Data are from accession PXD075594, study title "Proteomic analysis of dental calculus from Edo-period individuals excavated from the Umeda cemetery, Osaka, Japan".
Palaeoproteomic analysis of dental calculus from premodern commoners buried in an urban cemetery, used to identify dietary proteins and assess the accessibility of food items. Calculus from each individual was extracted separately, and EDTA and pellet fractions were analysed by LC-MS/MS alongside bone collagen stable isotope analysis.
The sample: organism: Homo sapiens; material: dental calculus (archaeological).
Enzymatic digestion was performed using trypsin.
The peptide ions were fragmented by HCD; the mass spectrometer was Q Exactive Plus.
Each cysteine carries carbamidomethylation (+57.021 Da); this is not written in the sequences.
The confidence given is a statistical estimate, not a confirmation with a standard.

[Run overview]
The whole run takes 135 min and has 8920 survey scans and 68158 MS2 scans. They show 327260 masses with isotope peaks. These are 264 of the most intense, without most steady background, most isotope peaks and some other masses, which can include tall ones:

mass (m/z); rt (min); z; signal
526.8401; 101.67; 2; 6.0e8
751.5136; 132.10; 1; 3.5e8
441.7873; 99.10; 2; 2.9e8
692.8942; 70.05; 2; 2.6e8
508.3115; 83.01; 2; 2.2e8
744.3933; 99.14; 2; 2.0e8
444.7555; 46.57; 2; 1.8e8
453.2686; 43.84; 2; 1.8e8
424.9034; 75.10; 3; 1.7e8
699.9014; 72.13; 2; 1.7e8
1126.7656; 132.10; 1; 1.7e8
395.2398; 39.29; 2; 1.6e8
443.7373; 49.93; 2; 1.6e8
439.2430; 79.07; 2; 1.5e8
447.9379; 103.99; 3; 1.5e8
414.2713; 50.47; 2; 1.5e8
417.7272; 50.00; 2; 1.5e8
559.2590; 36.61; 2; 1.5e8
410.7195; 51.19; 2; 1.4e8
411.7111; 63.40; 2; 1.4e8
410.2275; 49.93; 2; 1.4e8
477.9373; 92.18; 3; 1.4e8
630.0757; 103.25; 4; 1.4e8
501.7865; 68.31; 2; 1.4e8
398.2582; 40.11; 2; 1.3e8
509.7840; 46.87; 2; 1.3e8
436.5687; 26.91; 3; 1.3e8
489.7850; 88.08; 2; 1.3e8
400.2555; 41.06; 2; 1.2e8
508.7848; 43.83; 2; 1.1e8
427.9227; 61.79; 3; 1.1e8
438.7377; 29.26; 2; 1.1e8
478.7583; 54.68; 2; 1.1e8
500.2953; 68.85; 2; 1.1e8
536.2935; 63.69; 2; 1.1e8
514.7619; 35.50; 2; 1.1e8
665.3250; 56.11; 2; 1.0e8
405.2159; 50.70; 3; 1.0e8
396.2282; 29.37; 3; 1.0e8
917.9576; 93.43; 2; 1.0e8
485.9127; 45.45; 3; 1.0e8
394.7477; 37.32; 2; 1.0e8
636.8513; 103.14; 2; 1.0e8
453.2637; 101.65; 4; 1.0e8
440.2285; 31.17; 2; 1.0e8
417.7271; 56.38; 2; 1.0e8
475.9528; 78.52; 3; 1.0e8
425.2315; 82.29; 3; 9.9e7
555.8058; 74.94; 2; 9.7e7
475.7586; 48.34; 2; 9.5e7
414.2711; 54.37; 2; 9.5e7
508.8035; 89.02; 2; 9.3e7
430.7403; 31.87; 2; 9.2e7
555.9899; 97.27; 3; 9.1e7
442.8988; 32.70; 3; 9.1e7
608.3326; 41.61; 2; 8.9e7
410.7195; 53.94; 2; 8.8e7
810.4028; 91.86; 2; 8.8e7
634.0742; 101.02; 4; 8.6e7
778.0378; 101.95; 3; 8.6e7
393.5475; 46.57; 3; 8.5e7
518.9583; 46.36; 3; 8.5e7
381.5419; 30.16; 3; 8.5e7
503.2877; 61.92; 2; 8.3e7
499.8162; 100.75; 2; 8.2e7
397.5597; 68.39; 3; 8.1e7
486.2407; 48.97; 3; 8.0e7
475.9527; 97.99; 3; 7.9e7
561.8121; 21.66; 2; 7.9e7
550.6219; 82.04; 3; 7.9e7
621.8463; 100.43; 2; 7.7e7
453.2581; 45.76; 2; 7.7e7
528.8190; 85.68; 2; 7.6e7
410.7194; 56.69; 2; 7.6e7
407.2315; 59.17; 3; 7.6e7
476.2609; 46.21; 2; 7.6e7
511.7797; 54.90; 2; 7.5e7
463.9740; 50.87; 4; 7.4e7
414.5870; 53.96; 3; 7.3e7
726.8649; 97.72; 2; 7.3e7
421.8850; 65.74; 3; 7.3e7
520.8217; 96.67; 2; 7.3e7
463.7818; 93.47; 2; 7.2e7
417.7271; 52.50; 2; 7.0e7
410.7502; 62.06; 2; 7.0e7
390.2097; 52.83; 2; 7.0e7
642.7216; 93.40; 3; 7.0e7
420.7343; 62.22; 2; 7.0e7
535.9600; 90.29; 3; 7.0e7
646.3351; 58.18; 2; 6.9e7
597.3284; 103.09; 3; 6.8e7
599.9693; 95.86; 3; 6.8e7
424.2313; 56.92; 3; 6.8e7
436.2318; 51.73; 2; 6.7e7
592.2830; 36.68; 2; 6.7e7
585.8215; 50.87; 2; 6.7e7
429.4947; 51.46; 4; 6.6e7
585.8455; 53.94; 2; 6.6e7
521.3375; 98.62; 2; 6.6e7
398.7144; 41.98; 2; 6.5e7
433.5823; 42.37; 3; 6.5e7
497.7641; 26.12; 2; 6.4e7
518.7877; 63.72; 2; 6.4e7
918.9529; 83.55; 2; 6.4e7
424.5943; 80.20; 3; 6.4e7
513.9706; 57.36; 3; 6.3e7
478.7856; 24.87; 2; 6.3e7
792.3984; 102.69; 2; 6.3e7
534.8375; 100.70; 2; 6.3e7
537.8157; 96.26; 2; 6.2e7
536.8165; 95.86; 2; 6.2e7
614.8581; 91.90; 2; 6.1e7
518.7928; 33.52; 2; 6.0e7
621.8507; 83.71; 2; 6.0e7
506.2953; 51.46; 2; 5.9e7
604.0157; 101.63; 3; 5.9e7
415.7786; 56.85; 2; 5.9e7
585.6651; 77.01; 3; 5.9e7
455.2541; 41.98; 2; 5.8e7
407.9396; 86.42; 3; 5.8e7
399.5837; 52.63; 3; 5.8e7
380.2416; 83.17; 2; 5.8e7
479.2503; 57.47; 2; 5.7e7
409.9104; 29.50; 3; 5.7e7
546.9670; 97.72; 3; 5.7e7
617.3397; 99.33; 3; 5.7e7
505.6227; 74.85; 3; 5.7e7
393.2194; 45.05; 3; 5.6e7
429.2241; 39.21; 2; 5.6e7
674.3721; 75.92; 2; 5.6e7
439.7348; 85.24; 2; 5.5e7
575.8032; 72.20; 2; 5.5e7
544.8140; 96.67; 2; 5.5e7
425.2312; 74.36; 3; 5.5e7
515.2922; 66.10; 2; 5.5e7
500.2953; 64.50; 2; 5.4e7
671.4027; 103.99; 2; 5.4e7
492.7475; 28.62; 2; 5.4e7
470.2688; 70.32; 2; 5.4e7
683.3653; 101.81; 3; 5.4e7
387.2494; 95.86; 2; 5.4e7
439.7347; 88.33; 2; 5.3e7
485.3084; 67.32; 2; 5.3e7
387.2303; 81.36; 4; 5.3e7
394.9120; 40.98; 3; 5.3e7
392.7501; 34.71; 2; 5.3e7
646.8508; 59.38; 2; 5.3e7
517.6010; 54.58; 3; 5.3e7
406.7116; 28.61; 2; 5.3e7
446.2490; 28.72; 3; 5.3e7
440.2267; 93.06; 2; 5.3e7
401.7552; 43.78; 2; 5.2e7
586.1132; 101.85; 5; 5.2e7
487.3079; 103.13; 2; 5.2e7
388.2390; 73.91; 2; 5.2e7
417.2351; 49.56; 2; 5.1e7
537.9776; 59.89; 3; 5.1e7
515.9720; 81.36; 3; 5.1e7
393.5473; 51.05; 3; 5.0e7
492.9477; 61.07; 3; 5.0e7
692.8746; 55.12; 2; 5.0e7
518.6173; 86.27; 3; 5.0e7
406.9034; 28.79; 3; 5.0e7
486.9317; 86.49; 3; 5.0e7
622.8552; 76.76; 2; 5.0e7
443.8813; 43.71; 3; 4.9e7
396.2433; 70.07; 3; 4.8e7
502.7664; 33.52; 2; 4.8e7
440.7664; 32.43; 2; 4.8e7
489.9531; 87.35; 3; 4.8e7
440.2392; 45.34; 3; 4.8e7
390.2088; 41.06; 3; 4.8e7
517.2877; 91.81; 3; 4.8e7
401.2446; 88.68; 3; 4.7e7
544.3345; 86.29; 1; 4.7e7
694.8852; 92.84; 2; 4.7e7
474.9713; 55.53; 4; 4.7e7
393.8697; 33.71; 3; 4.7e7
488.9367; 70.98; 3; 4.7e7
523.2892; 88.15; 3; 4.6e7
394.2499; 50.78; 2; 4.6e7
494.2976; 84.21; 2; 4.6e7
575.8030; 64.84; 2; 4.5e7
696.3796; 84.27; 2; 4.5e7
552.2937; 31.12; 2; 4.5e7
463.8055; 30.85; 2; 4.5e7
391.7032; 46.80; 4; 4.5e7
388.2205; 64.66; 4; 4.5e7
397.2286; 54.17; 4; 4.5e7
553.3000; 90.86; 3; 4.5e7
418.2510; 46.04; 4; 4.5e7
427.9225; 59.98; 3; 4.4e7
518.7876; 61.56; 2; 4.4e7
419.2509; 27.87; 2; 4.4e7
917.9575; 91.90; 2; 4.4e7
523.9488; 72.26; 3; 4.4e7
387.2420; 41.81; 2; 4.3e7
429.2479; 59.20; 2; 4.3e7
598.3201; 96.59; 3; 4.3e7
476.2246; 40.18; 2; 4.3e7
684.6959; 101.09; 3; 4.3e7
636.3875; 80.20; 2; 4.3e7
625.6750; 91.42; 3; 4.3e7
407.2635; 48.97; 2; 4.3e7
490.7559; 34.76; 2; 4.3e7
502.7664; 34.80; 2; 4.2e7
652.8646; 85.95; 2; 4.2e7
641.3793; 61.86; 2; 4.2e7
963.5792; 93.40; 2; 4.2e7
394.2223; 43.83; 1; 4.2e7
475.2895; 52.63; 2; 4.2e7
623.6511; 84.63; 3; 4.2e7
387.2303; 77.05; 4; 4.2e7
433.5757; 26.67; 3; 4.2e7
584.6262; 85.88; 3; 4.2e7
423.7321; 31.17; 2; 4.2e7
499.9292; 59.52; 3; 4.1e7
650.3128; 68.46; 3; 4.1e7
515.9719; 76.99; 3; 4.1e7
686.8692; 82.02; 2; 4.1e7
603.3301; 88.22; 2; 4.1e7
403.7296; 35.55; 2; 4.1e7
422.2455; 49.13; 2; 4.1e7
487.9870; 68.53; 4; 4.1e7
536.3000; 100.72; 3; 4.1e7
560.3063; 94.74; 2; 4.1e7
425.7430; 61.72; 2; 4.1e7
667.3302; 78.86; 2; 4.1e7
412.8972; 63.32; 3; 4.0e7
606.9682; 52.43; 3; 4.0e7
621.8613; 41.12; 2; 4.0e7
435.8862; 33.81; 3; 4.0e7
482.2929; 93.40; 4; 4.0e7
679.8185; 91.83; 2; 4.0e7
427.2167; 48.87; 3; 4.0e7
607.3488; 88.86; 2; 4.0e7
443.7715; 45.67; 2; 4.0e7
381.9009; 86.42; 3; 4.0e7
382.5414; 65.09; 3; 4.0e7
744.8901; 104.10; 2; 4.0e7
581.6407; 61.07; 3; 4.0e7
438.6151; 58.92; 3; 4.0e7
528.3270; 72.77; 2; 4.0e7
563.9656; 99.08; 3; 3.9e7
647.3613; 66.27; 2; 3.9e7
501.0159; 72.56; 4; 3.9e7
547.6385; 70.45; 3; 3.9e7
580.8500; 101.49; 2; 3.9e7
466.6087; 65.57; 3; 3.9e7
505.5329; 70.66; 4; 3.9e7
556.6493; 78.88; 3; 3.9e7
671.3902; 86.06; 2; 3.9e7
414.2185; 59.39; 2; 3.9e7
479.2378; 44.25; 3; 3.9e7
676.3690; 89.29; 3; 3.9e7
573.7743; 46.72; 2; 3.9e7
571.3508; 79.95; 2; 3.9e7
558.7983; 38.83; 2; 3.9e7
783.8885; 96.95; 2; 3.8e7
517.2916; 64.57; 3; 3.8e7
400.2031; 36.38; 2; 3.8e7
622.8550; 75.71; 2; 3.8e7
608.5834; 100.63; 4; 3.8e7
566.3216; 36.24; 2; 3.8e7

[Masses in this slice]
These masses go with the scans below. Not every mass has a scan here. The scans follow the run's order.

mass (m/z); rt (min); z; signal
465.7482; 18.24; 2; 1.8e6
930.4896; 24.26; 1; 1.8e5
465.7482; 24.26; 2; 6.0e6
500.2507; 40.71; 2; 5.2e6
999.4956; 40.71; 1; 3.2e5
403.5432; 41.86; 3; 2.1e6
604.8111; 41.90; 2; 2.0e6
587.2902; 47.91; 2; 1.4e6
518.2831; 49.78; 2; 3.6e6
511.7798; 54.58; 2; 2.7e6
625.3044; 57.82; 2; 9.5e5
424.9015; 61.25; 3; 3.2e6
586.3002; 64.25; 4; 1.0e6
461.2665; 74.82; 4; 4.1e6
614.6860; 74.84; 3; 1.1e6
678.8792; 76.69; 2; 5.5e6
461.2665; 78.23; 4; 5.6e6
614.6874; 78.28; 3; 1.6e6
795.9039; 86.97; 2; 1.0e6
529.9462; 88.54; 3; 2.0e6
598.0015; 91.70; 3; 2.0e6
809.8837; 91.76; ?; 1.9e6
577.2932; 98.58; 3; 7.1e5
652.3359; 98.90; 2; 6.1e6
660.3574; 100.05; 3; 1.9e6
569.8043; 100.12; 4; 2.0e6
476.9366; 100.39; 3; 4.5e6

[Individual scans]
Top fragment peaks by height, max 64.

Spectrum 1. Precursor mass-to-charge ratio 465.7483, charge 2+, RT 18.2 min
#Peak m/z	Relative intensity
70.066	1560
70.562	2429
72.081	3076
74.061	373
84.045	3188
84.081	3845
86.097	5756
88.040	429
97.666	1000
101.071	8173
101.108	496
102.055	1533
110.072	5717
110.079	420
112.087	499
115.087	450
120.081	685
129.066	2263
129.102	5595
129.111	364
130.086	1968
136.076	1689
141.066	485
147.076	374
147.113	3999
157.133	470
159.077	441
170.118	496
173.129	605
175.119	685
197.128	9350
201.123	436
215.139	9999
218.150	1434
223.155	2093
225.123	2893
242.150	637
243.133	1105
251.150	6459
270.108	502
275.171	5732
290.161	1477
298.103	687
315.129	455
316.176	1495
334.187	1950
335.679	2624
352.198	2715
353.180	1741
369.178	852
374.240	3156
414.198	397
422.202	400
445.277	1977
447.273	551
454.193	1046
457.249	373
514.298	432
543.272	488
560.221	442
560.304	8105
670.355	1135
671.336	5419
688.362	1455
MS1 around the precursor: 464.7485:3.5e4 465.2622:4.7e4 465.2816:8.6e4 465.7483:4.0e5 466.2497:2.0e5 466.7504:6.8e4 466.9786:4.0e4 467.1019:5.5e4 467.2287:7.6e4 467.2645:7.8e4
Ions assigned: 147.113 y1; 218.150 y2; 275.171 y3; 374.240 y4; 445.277 y5; 560.304 y6; 688.362 y7; 243.133 b2; 129.102 y1-H2O; 130.086 y1-NH3; 201.123 y2-NH3; 543.272 y6-NH3; 670.355 y7-H2O; 671.336 y7-NH3; 335.679 y7-H2O++; 225.123 b2-H2O; 353.180 b3-H2O; 102.055 a1; 215.139 a2; 129.066 internal GA; 242.150 internal IQ; 315.129 internal QDA; 414.198 internal QDAV; 72.081 Imm-V; 84.045 Imm-E-H2O; 84.081 Imm-K-NH3; 86.097 Imm-L/I; 88.040 Imm-D; 101.071 Imm-Q; 101.108 Imm-K
Proposed sequence: EIQDAVGAK
Chance of being right: 99%

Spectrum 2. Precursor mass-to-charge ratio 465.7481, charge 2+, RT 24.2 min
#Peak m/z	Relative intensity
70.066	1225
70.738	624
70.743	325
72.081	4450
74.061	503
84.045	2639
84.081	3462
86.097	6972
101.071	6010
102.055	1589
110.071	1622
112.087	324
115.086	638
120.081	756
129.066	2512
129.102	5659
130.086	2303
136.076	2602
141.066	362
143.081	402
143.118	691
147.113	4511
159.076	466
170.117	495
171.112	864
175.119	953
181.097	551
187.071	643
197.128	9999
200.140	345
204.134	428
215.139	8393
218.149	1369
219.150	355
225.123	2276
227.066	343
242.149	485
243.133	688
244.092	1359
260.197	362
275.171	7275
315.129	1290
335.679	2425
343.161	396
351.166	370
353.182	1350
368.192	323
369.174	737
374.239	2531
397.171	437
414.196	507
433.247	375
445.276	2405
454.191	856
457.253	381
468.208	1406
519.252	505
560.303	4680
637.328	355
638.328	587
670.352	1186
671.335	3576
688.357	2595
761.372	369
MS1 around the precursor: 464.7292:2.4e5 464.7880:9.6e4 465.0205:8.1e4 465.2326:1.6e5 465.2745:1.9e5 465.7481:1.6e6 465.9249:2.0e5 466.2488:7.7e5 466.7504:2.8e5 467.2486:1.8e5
The same precursor as scan 1, but 6 min later. The peaks in common include scan 1's b2, y1, y2, y3, y4, y5, y6 and y7.
Ions assigned: 147.113 y1; 218.149 y2; 275.171 y3; 374.239 y4; 445.276 y5; 560.303 y6; 688.357 y7; 243.133 b2; 129.102 y1-H2O; 130.086 y1-NH3; 200.140 y2-H2O; 670.352 y7-H2O; 671.335 y7-NH3; 335.679 y7-H2O++; 225.123 b2-H2O; 353.182 b3-H2O; 468.208 b4-H2O; 102.055 a1; 215.139 a2; 129.066 internal GA; 143.118 internal AV-CO; 159.076 internal DA-CO; 171.112 internal AV; 187.071 internal DA; 242.149 internal IQ; 244.092 internal QD; 315.129 internal QDA; 343.161 internal DAVG; 414.196 internal QDAV; 72.081 Imm-V; 84.045 Imm-E-H2O; 84.081 Imm-K-NH3; 86.097 Imm-L/I; 101.071 Imm-Q
Proposed sequence: EIQDAVGAK
Chance of being right: 99%

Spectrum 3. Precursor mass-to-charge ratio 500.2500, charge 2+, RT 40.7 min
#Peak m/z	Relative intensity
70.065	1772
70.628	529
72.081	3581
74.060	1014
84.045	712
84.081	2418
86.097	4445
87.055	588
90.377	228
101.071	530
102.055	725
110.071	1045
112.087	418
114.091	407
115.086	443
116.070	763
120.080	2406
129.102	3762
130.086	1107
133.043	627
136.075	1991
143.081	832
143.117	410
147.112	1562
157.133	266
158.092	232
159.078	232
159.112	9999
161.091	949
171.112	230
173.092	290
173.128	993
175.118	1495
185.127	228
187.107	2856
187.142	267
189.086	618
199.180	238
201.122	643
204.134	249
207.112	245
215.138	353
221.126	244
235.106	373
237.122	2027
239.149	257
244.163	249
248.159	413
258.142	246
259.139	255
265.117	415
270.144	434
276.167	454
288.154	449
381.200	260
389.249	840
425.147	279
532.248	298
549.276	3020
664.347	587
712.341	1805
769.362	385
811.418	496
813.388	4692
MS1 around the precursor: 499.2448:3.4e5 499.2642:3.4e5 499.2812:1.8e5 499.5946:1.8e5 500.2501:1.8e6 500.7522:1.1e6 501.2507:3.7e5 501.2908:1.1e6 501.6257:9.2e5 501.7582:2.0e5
Ions assigned: 175.118 y1; 276.167 y2; 389.249 y3; 549.276 y4; 712.341 y5; 813.388 y6; 187.107 b2; 288.154 b3; 158.092 y1-NH3; 259.139 y2-NH3; 532.248 y4-NH3; 270.144 b3-H2O; 159.112 a2; 173.128 internal VT-CO; 187.142 internal IT-CO; 201.122 internal VT; 215.138 internal IT; 237.122 internal TY-CO; 265.117 internal TY; 425.147 internal TYC; 72.081 Imm-V; 74.060 Imm-T; 86.097 Imm-L/I; 112.087 Imm-R-NH3; 133.043 Imm-C(cam); 136.075 Imm-Y
Proposed sequence: SVTYCITR
Chance of being right: 99%

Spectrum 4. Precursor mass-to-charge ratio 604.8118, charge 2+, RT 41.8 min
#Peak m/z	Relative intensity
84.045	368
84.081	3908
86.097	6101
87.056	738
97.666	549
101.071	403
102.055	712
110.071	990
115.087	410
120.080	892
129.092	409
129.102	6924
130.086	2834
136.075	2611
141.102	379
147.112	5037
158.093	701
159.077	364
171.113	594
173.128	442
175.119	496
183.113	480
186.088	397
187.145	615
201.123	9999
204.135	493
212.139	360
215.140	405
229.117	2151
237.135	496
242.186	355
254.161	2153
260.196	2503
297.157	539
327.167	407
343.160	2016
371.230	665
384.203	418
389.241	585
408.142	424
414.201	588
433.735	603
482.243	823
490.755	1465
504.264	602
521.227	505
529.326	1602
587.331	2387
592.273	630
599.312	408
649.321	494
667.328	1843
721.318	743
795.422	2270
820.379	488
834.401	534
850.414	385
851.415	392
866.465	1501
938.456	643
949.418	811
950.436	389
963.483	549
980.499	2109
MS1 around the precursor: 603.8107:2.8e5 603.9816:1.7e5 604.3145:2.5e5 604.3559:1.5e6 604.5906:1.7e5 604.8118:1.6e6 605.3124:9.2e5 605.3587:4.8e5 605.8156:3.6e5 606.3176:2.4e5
Ions assigned: 147.112 y1; 260.196 y2; 389.241 y3; 504.264 y4; 667.328 y5; 795.422 y6; 866.465 y7; 433.735 y7++; 980.499 y8; 490.755 y8++; 229.117 b2; 343.160 b3; 414.201 b4; 820.379 b7; 949.418 b8; 129.102 y1-H2O; 130.086 y1-NH3; 242.186 y2-H2O; 371.230 y3-H2O; 649.321 y5-H2O; 963.483 y8-NH3; 482.243 y8-NH3++; 201.123 a2; 158.093 internal NA-CO; 186.088 internal NA; 408.142 internal YDE; 84.045 Imm-E-H2O; 84.081 Imm-K-NH3; 86.097 Imm-L/I; 87.056 Imm-N; 102.055 Imm-E; 136.075 Imm-Y
Proposed sequence: DINAKYDELK
Chance of being right: 99%

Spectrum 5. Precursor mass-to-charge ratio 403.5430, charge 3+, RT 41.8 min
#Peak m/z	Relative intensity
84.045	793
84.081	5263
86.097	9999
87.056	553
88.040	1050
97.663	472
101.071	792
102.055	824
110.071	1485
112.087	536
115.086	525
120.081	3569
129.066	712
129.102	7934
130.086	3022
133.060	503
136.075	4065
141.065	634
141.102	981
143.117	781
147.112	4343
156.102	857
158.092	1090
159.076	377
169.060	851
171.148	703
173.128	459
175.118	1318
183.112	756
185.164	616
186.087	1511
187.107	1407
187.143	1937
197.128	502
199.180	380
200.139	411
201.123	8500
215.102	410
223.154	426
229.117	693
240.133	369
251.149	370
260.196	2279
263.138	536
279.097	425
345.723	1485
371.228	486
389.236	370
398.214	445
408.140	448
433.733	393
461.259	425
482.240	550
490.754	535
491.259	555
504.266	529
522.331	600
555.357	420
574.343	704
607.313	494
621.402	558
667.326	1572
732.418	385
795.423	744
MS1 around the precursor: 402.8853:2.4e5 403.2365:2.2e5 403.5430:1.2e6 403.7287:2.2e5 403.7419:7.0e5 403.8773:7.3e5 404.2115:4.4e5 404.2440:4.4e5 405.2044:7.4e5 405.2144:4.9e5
The same neutral mass as scan 4, at another charge and at about the same time. The peaks in common include that scan's y1, y2, y3, y4, y5, y6, y7++ and y8++.
Ions assigned: 147.112 y1; 260.196 y2; 389.236 y3; 504.266 y4; 667.326 y5; 795.423 y6; 398.214 y6++; 433.733 y7++; 490.754 y8++; 229.117 b2; 129.102 y1-H2O; 130.086 y1-NH3; 371.228 y3-H2O; 482.240 y8-NH3++; 263.138 b5-NH3++; 88.040 a1; 201.123 a2; 158.092 internal NA-CO; 186.087 internal NA; 200.139 internal AK; 279.097 internal YD; 408.140 internal YDE; 84.045 Imm-E-H2O; 84.081 Imm-K-NH3; 86.097 Imm-L/I; 87.056 Imm-N; 102.055 Imm-E; 136.075 Imm-Y; 491.259 y8++ M+1
Proposed sequence: DINAKYDELK
Chance of being right: 99%

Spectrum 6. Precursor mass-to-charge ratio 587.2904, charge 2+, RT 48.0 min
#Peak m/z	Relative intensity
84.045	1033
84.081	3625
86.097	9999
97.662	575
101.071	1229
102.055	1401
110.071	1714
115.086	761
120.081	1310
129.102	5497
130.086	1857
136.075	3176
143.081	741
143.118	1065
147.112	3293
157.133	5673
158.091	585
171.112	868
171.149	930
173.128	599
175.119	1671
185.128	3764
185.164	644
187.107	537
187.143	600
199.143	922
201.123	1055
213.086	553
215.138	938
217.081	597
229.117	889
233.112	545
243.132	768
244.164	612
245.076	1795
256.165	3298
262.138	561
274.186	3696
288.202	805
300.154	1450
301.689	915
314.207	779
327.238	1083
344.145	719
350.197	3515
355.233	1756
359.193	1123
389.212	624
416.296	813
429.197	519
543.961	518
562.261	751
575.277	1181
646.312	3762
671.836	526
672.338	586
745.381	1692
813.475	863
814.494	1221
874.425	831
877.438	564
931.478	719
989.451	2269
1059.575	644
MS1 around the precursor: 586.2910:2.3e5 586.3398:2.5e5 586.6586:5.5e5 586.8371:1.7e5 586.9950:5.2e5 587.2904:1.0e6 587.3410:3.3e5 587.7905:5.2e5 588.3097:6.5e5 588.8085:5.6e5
Ions assigned: 175.119 y1; 274.186 y2; 389.212 y3; 575.277 y5; 646.312 y6; 745.381 y7; 874.425 y8; 989.451 y9; 185.128 b2; 300.154 b3; 429.197 b4; 158.091 y1-NH3; 157.133 a2; 344.145 internal N[+0.9840]EV; 84.045 Imm-E-H2O; 86.097 Imm-L/I; 102.055 Imm-E
Proposed sequence: ALN[+0.9840]EVAADDVR
Chance of being right: 99%

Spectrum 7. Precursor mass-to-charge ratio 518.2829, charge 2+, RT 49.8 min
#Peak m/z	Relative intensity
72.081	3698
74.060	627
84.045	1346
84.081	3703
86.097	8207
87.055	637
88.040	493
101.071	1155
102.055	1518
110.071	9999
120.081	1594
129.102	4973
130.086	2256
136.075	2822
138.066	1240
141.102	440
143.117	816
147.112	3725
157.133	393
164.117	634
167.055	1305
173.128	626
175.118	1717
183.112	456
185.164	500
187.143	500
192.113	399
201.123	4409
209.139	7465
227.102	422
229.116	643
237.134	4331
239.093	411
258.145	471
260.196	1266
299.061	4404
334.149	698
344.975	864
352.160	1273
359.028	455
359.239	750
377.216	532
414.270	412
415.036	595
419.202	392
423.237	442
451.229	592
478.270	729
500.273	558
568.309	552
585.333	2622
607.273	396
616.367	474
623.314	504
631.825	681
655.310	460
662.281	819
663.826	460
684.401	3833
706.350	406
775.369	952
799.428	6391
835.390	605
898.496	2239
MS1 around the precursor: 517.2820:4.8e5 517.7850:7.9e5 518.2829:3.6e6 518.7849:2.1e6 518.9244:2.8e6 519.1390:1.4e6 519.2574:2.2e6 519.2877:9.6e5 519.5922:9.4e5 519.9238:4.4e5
Ions assigned: 175.118 y1; 359.239 y3; 585.333 y5; 684.401 y6; 799.428 y7; 898.496 y8; 237.134 b2; 352.160 b3; 451.229 b4; 568.309 y5-NH3; 334.149 b3-H2O; 209.139 a2; 423.237 a4; 227.102 internal PE; 72.081 Imm-V; 84.045 Imm-E-H2O; 86.097 Imm-L/I; 88.040 Imm-D; 102.055 Imm-E; 110.071 Imm-H
Proposed sequence: HVDVPELAR
Chance of being right: 99%

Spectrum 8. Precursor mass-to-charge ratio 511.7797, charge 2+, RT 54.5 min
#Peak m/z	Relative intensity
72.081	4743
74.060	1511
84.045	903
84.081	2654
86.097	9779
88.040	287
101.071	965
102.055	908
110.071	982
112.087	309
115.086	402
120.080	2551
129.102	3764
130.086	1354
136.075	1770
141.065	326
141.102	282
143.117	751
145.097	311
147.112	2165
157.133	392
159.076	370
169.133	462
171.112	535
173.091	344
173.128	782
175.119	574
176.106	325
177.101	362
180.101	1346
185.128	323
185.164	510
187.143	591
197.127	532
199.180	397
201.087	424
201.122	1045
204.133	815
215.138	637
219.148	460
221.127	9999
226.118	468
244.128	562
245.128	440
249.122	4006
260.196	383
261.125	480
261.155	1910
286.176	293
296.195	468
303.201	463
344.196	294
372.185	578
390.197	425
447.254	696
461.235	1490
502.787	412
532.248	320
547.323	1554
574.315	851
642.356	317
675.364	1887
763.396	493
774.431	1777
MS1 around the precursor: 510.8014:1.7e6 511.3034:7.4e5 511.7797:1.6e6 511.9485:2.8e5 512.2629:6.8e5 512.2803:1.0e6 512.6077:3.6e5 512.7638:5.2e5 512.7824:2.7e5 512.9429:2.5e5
Ions assigned: 147.112 y1; 261.155 y2; 390.197 y3; 461.235 y4; 574.315 y5; 675.364 y6; 774.431 y7; 249.122 b2; 129.102 y1-H2O; 130.086 y1-NH3; 244.128 y2-NH3; 372.185 y3-H2O; 74.060 a1; 221.127 a2; 157.133 internal IA-CO; 173.091 internal AE-CO; 173.128 internal VT-CO; 185.128 internal IA; 187.143 internal TI-CO; 197.127 internal TI-H2O; 201.087 internal AE; 201.122 internal VT; 215.138 internal TI; 286.176 internal TIA; 72.081 Imm-V; 84.045 Imm-E-H2O; 84.081 Imm-K-NH3; 86.097 Imm-L/I; 102.055 Imm-E; 120.080 Imm-F
Proposed sequence: TFVTIAENK
Chance of being right: 99%

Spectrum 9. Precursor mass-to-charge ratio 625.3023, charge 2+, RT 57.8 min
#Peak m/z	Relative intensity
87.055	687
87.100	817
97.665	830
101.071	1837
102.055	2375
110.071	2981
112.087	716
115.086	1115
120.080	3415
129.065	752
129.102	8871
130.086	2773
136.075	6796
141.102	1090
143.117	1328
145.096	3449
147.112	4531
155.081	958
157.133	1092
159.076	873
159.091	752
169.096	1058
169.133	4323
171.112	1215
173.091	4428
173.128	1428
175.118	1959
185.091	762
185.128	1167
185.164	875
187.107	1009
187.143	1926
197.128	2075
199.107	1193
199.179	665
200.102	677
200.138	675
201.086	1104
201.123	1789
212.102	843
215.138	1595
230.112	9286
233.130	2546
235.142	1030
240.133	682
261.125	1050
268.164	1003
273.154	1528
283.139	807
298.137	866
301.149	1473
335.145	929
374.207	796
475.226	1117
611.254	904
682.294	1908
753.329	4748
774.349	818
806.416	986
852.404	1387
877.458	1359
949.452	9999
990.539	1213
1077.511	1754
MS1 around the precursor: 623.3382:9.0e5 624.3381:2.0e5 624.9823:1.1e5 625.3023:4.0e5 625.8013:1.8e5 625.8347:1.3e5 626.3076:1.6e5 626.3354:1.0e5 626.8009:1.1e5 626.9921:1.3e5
Ions assigned: 175.118 y1; 335.145 y2; 611.254 y4; 682.294 y5; 753.329 y6; 852.404 y7; 949.452 y8; 475.226 y8++; 1077.511 y10; 173.091 b2; 230.112 b3; 301.149 b4; 155.081 b2-H2O; 212.102 b3-H2O; 283.139 b4-H2O; 145.096 a2; 273.154 a4; 200.102 internal AGA; 268.164 internal APV; 102.055 Imm-E; 112.087 Imm-R-NH3; 120.080 Imm-F
Proposed sequence: TAGAPVAAFECR
Chance of being right: 99%

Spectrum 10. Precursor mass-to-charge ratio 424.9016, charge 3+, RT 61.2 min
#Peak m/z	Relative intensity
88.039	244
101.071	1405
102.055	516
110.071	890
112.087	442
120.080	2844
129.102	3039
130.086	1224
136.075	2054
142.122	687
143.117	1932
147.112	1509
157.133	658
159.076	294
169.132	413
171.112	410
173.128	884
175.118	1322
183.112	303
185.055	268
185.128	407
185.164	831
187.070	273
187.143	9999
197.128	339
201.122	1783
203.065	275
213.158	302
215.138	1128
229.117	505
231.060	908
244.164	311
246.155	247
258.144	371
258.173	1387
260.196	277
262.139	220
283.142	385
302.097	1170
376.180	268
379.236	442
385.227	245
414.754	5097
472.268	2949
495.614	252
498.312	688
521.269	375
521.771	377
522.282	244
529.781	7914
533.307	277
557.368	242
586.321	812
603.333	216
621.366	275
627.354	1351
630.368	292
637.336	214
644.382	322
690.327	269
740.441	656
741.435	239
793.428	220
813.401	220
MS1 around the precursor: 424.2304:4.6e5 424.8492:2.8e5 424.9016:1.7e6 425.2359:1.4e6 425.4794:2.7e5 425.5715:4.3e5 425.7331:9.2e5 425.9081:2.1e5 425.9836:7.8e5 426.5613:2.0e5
Ions assigned: 175.118 y1; 246.155 y2; 258.173 y4++; 644.382 y5; 379.236 y6++; 414.754 y7++; 472.268 y8++; 529.781 y9++; 586.321 y10++; 215.138 b2; 385.227 y3-NH3; 498.312 y4-NH3; 627.354 y5-NH3; 740.441 y6-NH3; 521.269 y9-NH3++; 197.128 b2-H2O; 187.143 a2; 157.133 internal AL-CO; 159.076 internal DA-CO; 185.128 internal AL; 187.070 internal DA; 201.122 internal ID-CO; 203.065 internal DD-CO; 229.117 internal ID; 231.060 internal DD; 302.097 internal DDA; 88.039 Imm-D; 102.055 Imm-E; 112.087 Imm-R-NH3; 521.771 y9-NH3++ M+1
Proposed sequence: TIDDALELRAR
Chance of being right: 99%

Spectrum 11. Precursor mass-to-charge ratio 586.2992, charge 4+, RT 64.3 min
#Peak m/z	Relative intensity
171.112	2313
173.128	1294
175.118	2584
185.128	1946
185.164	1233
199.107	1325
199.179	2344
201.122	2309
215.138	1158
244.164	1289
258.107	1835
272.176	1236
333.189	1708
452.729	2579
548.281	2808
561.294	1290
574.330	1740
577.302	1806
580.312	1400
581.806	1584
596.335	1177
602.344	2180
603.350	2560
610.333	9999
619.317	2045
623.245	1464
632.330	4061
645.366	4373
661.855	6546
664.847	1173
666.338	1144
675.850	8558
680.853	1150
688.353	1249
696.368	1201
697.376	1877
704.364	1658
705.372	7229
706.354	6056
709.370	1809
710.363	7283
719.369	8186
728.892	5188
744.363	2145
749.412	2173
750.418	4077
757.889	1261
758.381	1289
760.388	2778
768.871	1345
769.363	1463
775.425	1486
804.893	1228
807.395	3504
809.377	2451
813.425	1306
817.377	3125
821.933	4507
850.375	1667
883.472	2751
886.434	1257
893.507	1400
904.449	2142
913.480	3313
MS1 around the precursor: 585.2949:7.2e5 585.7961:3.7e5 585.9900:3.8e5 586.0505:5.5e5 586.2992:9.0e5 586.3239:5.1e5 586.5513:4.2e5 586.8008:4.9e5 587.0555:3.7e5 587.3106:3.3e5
Ions assigned: 333.189 y2; 548.281 y4; 619.317 y5; 706.354 y6; 807.395 y7; 904.449 y8; 452.729 y8++; 666.338 b6; 610.333 b12++; 675.850 b13++; 719.369 b14++; 886.434 y8-H2O; 710.363 b14-H2O++
Proposed sequence: DAVRSHVRAVAGMSPTSATNWK picked at isotope +1
Chance of being right: 90%

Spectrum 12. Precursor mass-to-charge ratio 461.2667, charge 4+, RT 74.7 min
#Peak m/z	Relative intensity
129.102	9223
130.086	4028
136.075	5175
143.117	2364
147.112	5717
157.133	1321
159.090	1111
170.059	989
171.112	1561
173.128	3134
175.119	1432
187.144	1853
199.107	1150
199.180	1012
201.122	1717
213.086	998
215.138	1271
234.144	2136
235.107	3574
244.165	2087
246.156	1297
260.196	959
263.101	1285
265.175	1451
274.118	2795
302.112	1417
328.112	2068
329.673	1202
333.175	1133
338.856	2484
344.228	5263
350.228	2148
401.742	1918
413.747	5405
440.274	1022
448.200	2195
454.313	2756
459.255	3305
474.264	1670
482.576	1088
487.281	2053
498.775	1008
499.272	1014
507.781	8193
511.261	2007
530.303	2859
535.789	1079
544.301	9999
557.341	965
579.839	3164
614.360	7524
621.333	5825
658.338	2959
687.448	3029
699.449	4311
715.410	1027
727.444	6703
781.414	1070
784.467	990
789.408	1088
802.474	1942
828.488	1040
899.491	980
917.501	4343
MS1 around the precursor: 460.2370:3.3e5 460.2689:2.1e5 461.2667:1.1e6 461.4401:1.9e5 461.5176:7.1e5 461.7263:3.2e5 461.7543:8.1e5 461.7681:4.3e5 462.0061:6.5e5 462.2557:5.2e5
Ions assigned: 147.112 y1; 234.144 y2; 687.448 y6; 344.228 y6++; 802.474 y7; 401.742 y7++; 917.501 y8; 459.255 y8++; 507.781 y9++; 338.856 y9+++; 201.122 b2; 557.341 b5; 614.360 b6; 727.444 b7; 828.488 b8; 129.102 y1-H2O; 130.086 y1-NH3; 784.467 y7-H2O; 899.491 y8-H2O; 498.775 y9-H2O++; 499.272 y9-NH3++; 173.128 a2; 699.449 a7; 328.112 internal PDD; 454.313 internal VRVV
Proposed sequence: SLRSLGLTPDDVRVVSK
Chance of being right: 99%

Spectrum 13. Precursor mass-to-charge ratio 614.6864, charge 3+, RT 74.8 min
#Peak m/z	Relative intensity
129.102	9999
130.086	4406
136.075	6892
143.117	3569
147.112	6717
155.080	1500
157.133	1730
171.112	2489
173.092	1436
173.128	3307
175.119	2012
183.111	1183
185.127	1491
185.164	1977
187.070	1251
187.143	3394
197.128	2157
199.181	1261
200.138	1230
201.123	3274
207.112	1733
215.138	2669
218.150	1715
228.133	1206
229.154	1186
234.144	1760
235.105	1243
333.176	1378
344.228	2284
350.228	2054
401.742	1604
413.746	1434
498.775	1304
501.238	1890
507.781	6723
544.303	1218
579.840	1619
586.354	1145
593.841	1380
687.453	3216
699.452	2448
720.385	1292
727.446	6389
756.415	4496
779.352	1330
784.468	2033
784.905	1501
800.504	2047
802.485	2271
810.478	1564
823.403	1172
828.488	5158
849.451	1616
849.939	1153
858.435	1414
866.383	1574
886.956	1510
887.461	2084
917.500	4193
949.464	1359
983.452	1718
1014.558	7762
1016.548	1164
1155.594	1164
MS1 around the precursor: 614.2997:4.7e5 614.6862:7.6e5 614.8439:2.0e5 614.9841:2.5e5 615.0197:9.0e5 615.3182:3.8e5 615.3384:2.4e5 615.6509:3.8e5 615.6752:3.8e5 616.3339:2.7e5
Same neutral mass as scan 12, in a different charge state and at about the same time. Recurring here: that scan's y1, y2, y6, y6++, y7, y7++, y8 and y9++.
Ions assigned: 147.112 y1; 234.144 y2; 687.453 y6; 344.228 y6++; 802.485 y7; 401.742 y7++; 917.500 y8; 1014.558 y9; 507.781 y9++; 201.123 b2; 727.446 b7; 828.488 b8; 1155.594 b11; 129.102 y1-H2O; 130.086 y1-NH3; 784.468 y7-H2O; 498.775 y9-H2O++; 183.111 b2-H2O; 810.478 b8-H2O; 173.128 a2; 699.452 a7; 143.117 internal LG-CO; 171.112 internal LG; 187.143 internal LT-CO; 197.128 internal LT-H2O; 215.138 internal LT
Proposed sequence: SLRSLGLTPDDVRVVSK
Chance of being right: 99%

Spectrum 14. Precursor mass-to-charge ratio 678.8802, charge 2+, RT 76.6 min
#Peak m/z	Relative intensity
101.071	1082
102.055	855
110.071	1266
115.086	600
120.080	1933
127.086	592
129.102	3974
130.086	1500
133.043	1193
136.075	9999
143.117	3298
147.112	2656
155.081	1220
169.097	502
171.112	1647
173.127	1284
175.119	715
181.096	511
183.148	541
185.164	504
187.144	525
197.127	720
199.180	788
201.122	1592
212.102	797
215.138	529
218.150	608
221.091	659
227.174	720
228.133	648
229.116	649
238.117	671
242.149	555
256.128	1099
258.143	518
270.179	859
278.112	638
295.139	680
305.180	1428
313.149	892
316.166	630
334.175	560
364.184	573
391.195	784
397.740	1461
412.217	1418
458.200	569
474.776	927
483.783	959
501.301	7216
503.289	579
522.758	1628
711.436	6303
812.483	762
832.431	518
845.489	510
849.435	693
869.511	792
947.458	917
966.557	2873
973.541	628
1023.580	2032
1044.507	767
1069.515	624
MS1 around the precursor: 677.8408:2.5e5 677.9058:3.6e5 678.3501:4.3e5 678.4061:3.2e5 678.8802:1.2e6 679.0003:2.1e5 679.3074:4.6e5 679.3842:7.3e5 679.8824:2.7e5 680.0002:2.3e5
Ions assigned: 147.112 y1; 218.150 y2; 305.180 y3; 501.301 y5; 711.436 y7; 812.483 y8; 869.511 y9; 966.557 y10; 483.783 y10++; 1023.580 y11; 171.112 b2; 334.175 b3; 391.195 b4; 129.102 y1-H2O; 130.086 y1-NH3; 201.122 y2-NH3; 397.740 y8-H2O++; 474.776 y10-H2O++; 503.289 y11-H2O++; 316.166 b3-H2O; 143.117 a2; 127.086 internal GP-CO; 155.081 internal GP; 197.127 internal PV; 212.102 internal GPG; 221.091 internal YG; 238.117 internal PGT-H2O; 256.128 internal PGT; 258.143 internal VSA; 313.149 internal GPGT; 136.075 Imm-Y
Proposed sequence: GIYGPGTPIPVSAK
Chance of being right: 99%

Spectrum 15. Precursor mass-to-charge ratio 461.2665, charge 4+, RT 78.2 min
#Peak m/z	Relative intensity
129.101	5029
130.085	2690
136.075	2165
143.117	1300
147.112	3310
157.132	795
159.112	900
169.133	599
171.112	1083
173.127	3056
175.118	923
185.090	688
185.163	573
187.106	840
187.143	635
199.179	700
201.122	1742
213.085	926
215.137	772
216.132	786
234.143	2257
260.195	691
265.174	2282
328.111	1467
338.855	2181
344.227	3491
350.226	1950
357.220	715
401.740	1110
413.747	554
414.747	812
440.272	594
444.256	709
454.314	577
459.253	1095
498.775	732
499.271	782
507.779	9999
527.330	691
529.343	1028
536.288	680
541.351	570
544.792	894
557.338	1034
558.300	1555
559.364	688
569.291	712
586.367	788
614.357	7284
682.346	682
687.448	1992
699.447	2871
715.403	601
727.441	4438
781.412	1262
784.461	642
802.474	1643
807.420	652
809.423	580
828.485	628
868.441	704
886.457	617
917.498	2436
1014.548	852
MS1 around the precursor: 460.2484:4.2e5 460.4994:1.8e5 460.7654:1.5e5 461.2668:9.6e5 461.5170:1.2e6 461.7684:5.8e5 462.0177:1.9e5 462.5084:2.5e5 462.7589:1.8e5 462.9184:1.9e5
The same neutral mass as scan 13, in a different charge state, but 3 min later. Recurring here: that scan's y2, y6, y6++, y7, y7++, y8, y9 and y9++.
Ions assigned: 147.112 y1; 234.143 y2; 687.448 y6; 344.227 y6++; 802.474 y7; 401.740 y7++; 917.498 y8; 459.253 y8++; 1014.548 y9; 507.779 y9++; 338.855 y9+++; 558.300 y10++; 201.122 b2; 357.220 b3; 444.256 b4; 557.338 b5; 614.357 b6; 727.441 b7; 828.485 b8; 414.747 b8++; 129.101 y1-H2O; 130.085 y1-NH3; 216.132 y2-H2O; 784.461 y7-H2O; 498.775 y9-H2O++; 499.271 y9-NH3++; 569.291 b11-H2O++; 173.127 a2; 529.343 a5; 586.367 a6; 699.447 a7; 143.117 internal LG-CO; 159.112 internal VS-CO; 171.112 internal LG; 185.090 internal PD-CO; 187.106 internal VS; 187.143 internal LT-CO; 213.085 internal PD; 215.137 internal LT; 328.111 internal PDD; 454.314 internal VRVV; 682.346 internal PDDVRV
Proposed sequence: SLRSLGLTPDDVRVVSK
Chance of being right: 99%

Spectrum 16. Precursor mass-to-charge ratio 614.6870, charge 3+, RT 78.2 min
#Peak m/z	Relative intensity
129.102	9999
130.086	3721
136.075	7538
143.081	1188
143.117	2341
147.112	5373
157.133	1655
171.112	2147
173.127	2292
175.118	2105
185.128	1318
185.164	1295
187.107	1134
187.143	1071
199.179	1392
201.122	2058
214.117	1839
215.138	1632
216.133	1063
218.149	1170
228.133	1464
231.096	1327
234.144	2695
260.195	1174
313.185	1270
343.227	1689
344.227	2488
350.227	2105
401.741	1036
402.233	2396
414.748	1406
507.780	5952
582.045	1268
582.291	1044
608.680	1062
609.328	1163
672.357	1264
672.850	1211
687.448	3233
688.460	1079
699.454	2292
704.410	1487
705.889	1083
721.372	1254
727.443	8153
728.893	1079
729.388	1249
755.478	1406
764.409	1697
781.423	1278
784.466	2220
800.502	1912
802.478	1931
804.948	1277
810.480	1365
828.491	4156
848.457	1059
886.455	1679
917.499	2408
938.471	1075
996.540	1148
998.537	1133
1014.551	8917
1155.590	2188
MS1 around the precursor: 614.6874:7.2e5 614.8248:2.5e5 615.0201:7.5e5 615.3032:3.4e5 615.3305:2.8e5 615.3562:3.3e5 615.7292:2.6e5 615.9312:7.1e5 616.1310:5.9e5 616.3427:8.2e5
The same neutral mass as scan 12, in a different charge state, but 3 min later. Recurring here: that scan's y1, y2, y6, y6++, y7, y7++, y8 and y9++.
Ions assigned: 147.112 y1; 234.144 y2; 687.448 y6; 344.227 y6++; 802.478 y7; 401.741 y7++; 917.499 y8; 1014.551 y9; 507.780 y9++; 201.122 b2; 727.443 b7; 828.491 b8; 414.748 b8++; 1155.590 b11; 705.889 b13++; 804.948 b15++; 129.102 y1-H2O; 130.086 y1-NH3; 216.133 y2-H2O; 784.466 y7-H2O; 996.540 y9-H2O; 214.117 b4-NH3++; 810.480 b8-H2O; 173.127 a2; 608.680 parent-H2O+++; 143.117 internal LG-CO; 171.112 internal LG; 187.107 internal VS; 187.143 internal LT-CO; 215.138 internal LT
Proposed sequence: SLRSLGLTPDDVRVVSK
Chance of being right: 99%

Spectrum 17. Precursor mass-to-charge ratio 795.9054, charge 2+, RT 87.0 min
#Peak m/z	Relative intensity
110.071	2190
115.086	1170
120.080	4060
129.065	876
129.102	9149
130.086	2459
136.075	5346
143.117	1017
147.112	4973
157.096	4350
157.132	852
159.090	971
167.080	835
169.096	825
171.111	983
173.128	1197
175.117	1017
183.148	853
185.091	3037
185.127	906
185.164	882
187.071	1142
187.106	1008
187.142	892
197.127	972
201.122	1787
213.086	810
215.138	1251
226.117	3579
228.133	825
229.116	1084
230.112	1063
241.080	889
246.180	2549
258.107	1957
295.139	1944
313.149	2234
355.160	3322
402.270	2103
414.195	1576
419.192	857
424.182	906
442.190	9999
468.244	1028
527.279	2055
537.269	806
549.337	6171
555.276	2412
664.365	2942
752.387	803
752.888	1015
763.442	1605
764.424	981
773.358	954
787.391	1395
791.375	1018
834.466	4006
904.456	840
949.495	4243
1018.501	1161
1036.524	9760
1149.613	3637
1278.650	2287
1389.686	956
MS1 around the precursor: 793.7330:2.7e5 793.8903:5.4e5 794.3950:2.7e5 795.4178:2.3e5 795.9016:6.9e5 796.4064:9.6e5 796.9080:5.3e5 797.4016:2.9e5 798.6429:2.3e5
Ions assigned: no assignments
Proposed sequence: not identified

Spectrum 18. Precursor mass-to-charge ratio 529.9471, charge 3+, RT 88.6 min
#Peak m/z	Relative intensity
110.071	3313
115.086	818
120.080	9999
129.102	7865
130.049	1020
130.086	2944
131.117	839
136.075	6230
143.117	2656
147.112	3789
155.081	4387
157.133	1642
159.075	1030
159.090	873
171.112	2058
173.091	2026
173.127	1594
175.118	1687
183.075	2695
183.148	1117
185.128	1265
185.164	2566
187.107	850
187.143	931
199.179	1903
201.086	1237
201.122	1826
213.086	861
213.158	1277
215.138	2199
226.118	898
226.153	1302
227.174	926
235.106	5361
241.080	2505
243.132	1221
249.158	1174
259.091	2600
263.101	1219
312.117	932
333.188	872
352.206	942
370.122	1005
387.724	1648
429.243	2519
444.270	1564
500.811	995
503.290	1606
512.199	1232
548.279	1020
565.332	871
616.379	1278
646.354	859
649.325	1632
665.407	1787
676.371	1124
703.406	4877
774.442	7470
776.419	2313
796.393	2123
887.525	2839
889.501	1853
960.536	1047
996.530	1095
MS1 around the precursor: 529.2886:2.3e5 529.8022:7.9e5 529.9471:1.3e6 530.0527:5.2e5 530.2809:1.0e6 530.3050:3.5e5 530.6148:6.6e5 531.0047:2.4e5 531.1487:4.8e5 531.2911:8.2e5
Ions assigned: 147.112 y1; 503.290 y4; 616.379 y5; 703.406 y6; 352.206 y6++; 774.442 y7; 387.724 y7++; 887.525 y8; 444.270 y8++; 500.811 y9++; 565.332 y10++; 201.086 b2; 129.102 y1-H2O; 130.086 y1-NH3; 201.122 y2-NH3; 183.075 b2-H2O; 312.117 b3-H2O; 173.091 a2
Proposed sequence: EAEEEIIASIERAK
Chance of being right: 99%

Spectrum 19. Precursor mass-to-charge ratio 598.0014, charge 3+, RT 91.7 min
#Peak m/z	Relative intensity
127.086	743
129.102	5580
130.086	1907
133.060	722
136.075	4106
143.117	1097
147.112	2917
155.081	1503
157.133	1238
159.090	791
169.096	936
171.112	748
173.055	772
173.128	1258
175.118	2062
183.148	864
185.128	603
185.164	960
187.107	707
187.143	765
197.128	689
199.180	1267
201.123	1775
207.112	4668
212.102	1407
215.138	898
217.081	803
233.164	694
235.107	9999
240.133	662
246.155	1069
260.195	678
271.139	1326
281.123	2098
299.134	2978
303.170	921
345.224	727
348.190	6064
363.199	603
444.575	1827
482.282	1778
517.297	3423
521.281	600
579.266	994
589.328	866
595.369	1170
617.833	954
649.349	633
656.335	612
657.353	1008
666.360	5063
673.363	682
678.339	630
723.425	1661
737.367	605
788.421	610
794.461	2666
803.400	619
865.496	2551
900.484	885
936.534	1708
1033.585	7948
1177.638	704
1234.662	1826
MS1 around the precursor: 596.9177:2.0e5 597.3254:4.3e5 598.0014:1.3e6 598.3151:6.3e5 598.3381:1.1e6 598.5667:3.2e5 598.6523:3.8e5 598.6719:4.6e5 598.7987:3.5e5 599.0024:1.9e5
Ions assigned: 175.118 y1; 246.155 y2; 345.224 y3; 482.282 y4; 595.369 y5; 723.425 y6; 794.461 y7; 865.496 y8; 936.534 y9; 1033.585 y10; 517.297 y10++; 1177.638 y12; 589.328 y12++; 1234.662 y13; 617.833 y13++; 666.360 y14++; 235.107 b2; 348.190 b3; 657.353 y14-H2O++; 207.112 a2; 127.086 internal PG-CO; 143.117 internal VA-CO; 155.081 internal PG; 169.096 internal PA; 171.112 internal VA; 212.102 internal PGG; 240.133 internal PAA; 271.139 internal AAQ; 299.134 internal PGGS
Proposed sequence: SFILPGGSPAAAQLHVAR
Chance of being right: 99%

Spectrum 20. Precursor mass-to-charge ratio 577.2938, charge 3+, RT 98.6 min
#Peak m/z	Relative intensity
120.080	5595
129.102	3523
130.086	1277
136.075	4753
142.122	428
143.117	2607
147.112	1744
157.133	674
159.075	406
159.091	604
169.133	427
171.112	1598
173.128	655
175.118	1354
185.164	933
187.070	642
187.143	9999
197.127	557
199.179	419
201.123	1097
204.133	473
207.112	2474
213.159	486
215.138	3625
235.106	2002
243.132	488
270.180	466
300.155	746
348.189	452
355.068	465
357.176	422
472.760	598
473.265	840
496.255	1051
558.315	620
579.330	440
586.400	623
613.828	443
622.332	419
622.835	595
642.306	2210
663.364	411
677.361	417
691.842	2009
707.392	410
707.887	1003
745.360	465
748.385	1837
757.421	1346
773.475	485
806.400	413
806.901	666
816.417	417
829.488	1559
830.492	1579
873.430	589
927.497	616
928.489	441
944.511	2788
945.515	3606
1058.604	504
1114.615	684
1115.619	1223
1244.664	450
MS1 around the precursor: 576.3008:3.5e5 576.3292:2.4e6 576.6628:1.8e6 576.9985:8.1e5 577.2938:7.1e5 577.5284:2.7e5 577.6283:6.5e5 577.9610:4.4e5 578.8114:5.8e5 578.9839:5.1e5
Ions assigned: 175.118 y1; 496.255 y7++; 642.306 y9++; 691.842 y10++; 748.385 y11++; 235.106 b2; 348.189 b3; 873.430 y6-NH3; 207.112 a2; 120.080 Imm-F; 136.075 Imm-Y; 159.091 Imm-W
Proposed sequence: AYLVYETPFWRER
Chance of being right: 85%

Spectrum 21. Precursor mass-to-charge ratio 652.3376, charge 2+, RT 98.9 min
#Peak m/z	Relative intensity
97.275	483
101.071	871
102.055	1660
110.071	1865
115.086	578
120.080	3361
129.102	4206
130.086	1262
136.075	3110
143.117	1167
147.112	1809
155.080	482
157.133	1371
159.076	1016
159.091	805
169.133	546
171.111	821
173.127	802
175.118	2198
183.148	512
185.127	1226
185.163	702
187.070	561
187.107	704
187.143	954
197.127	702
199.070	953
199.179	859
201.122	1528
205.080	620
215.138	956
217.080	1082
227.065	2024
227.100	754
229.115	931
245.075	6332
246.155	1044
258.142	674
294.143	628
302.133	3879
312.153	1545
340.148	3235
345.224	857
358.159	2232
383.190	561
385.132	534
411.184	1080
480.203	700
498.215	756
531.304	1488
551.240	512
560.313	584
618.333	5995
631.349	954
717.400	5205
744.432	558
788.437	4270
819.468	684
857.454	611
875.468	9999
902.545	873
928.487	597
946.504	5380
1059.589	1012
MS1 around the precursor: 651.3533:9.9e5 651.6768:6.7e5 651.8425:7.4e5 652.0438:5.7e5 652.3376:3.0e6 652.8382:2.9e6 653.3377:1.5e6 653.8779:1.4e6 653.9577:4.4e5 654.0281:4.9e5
Ions assigned: 175.118 y1; 246.155 y2; 345.224 y3; 531.304 y4; 618.333 y5; 717.400 y6; 788.437 y7; 875.468 y8; 946.504 y9; 1059.589 y10; 245.075 b2; 358.159 b3; 857.454 y8-H2O; 928.487 y9-H2O; 227.065 b2-H2O; 340.148 b3-H2O; 411.184 b4-H2O; 498.215 b5-H2O; 102.055 a1; 217.080 a2; 143.117 internal AV-CO; 157.133 internal LA-CO; 159.076 internal AS; 171.111 internal AV; 185.127 internal LA; 187.107 internal VS; 201.122 internal DL-CO; 229.115 internal DL; 258.142 internal SAV; 159.091 Imm-W
Proposed sequence: EDLASAVSWVAR
Chance of being right: 99%

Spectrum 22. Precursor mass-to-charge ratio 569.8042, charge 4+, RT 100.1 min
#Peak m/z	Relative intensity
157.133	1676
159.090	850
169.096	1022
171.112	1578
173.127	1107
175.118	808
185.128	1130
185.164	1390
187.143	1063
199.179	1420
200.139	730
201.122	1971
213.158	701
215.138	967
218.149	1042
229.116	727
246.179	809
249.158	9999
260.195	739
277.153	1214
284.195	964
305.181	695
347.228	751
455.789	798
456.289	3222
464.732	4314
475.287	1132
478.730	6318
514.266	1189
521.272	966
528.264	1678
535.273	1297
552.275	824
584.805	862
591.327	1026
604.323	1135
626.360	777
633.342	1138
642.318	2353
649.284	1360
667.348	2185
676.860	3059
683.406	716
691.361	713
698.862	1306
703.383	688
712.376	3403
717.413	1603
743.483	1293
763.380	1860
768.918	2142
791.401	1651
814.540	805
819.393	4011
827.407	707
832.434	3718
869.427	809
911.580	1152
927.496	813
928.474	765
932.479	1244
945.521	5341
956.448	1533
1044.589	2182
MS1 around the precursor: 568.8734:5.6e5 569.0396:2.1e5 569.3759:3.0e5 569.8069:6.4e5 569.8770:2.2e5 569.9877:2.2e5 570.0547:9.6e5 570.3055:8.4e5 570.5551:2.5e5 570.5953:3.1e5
Ions assigned: 246.179 y2; 347.228 y3; 475.287 y4; 604.323 y5; 717.413 y6; 832.434 y7; 945.521 y8; 1044.589 y9; 591.327 y10++; 667.348 y17+++; 277.153 b2; 249.158 a2
Proposed sequence: YIFTERN[+0.9840]GIHVIDLQ[+0.9840]QTVK
Chance of being right: 80%

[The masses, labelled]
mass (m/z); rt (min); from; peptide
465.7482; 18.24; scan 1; EIQDAVGAK
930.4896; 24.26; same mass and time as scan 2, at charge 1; EIQDAVGAK
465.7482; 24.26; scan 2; EIQDAVGAK
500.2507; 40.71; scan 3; SVTYCITR
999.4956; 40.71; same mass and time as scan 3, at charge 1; SVTYCITR
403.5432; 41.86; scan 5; DINAKYDELK
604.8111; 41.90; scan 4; DINAKYDELK
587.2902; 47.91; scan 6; ALN[+0.9840]EVAADDVR
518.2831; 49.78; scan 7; HVDVPELAR
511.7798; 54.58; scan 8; TFVTIAENK
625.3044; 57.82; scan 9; TAGAPVAAFECR
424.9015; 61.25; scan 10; TIDDALELRAR
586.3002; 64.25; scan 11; DAVRSHVRAVAGMSPTSATNWK picked at isotope +1
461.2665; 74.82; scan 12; SLRSLGLTPDDVRVVSK
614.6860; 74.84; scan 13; SLRSLGLTPDDVRVVSK
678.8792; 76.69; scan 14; GIYGPGTPIPVSAK
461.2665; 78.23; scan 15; SLRSLGLTPDDVRVVSK
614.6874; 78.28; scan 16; SLRSLGLTPDDVRVVSK
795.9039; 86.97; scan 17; unknown
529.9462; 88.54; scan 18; EAEEEIIASIERAK
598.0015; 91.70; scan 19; SFILPGGSPAAAQLHVAR
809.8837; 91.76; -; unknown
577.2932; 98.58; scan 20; AYLVYETPFWRER
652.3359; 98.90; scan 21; EDLASAVSWVAR
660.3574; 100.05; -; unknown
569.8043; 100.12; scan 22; YIFTERN[+0.9840]GIHVIDLQ[+0.9840]QTVK (uncertain)
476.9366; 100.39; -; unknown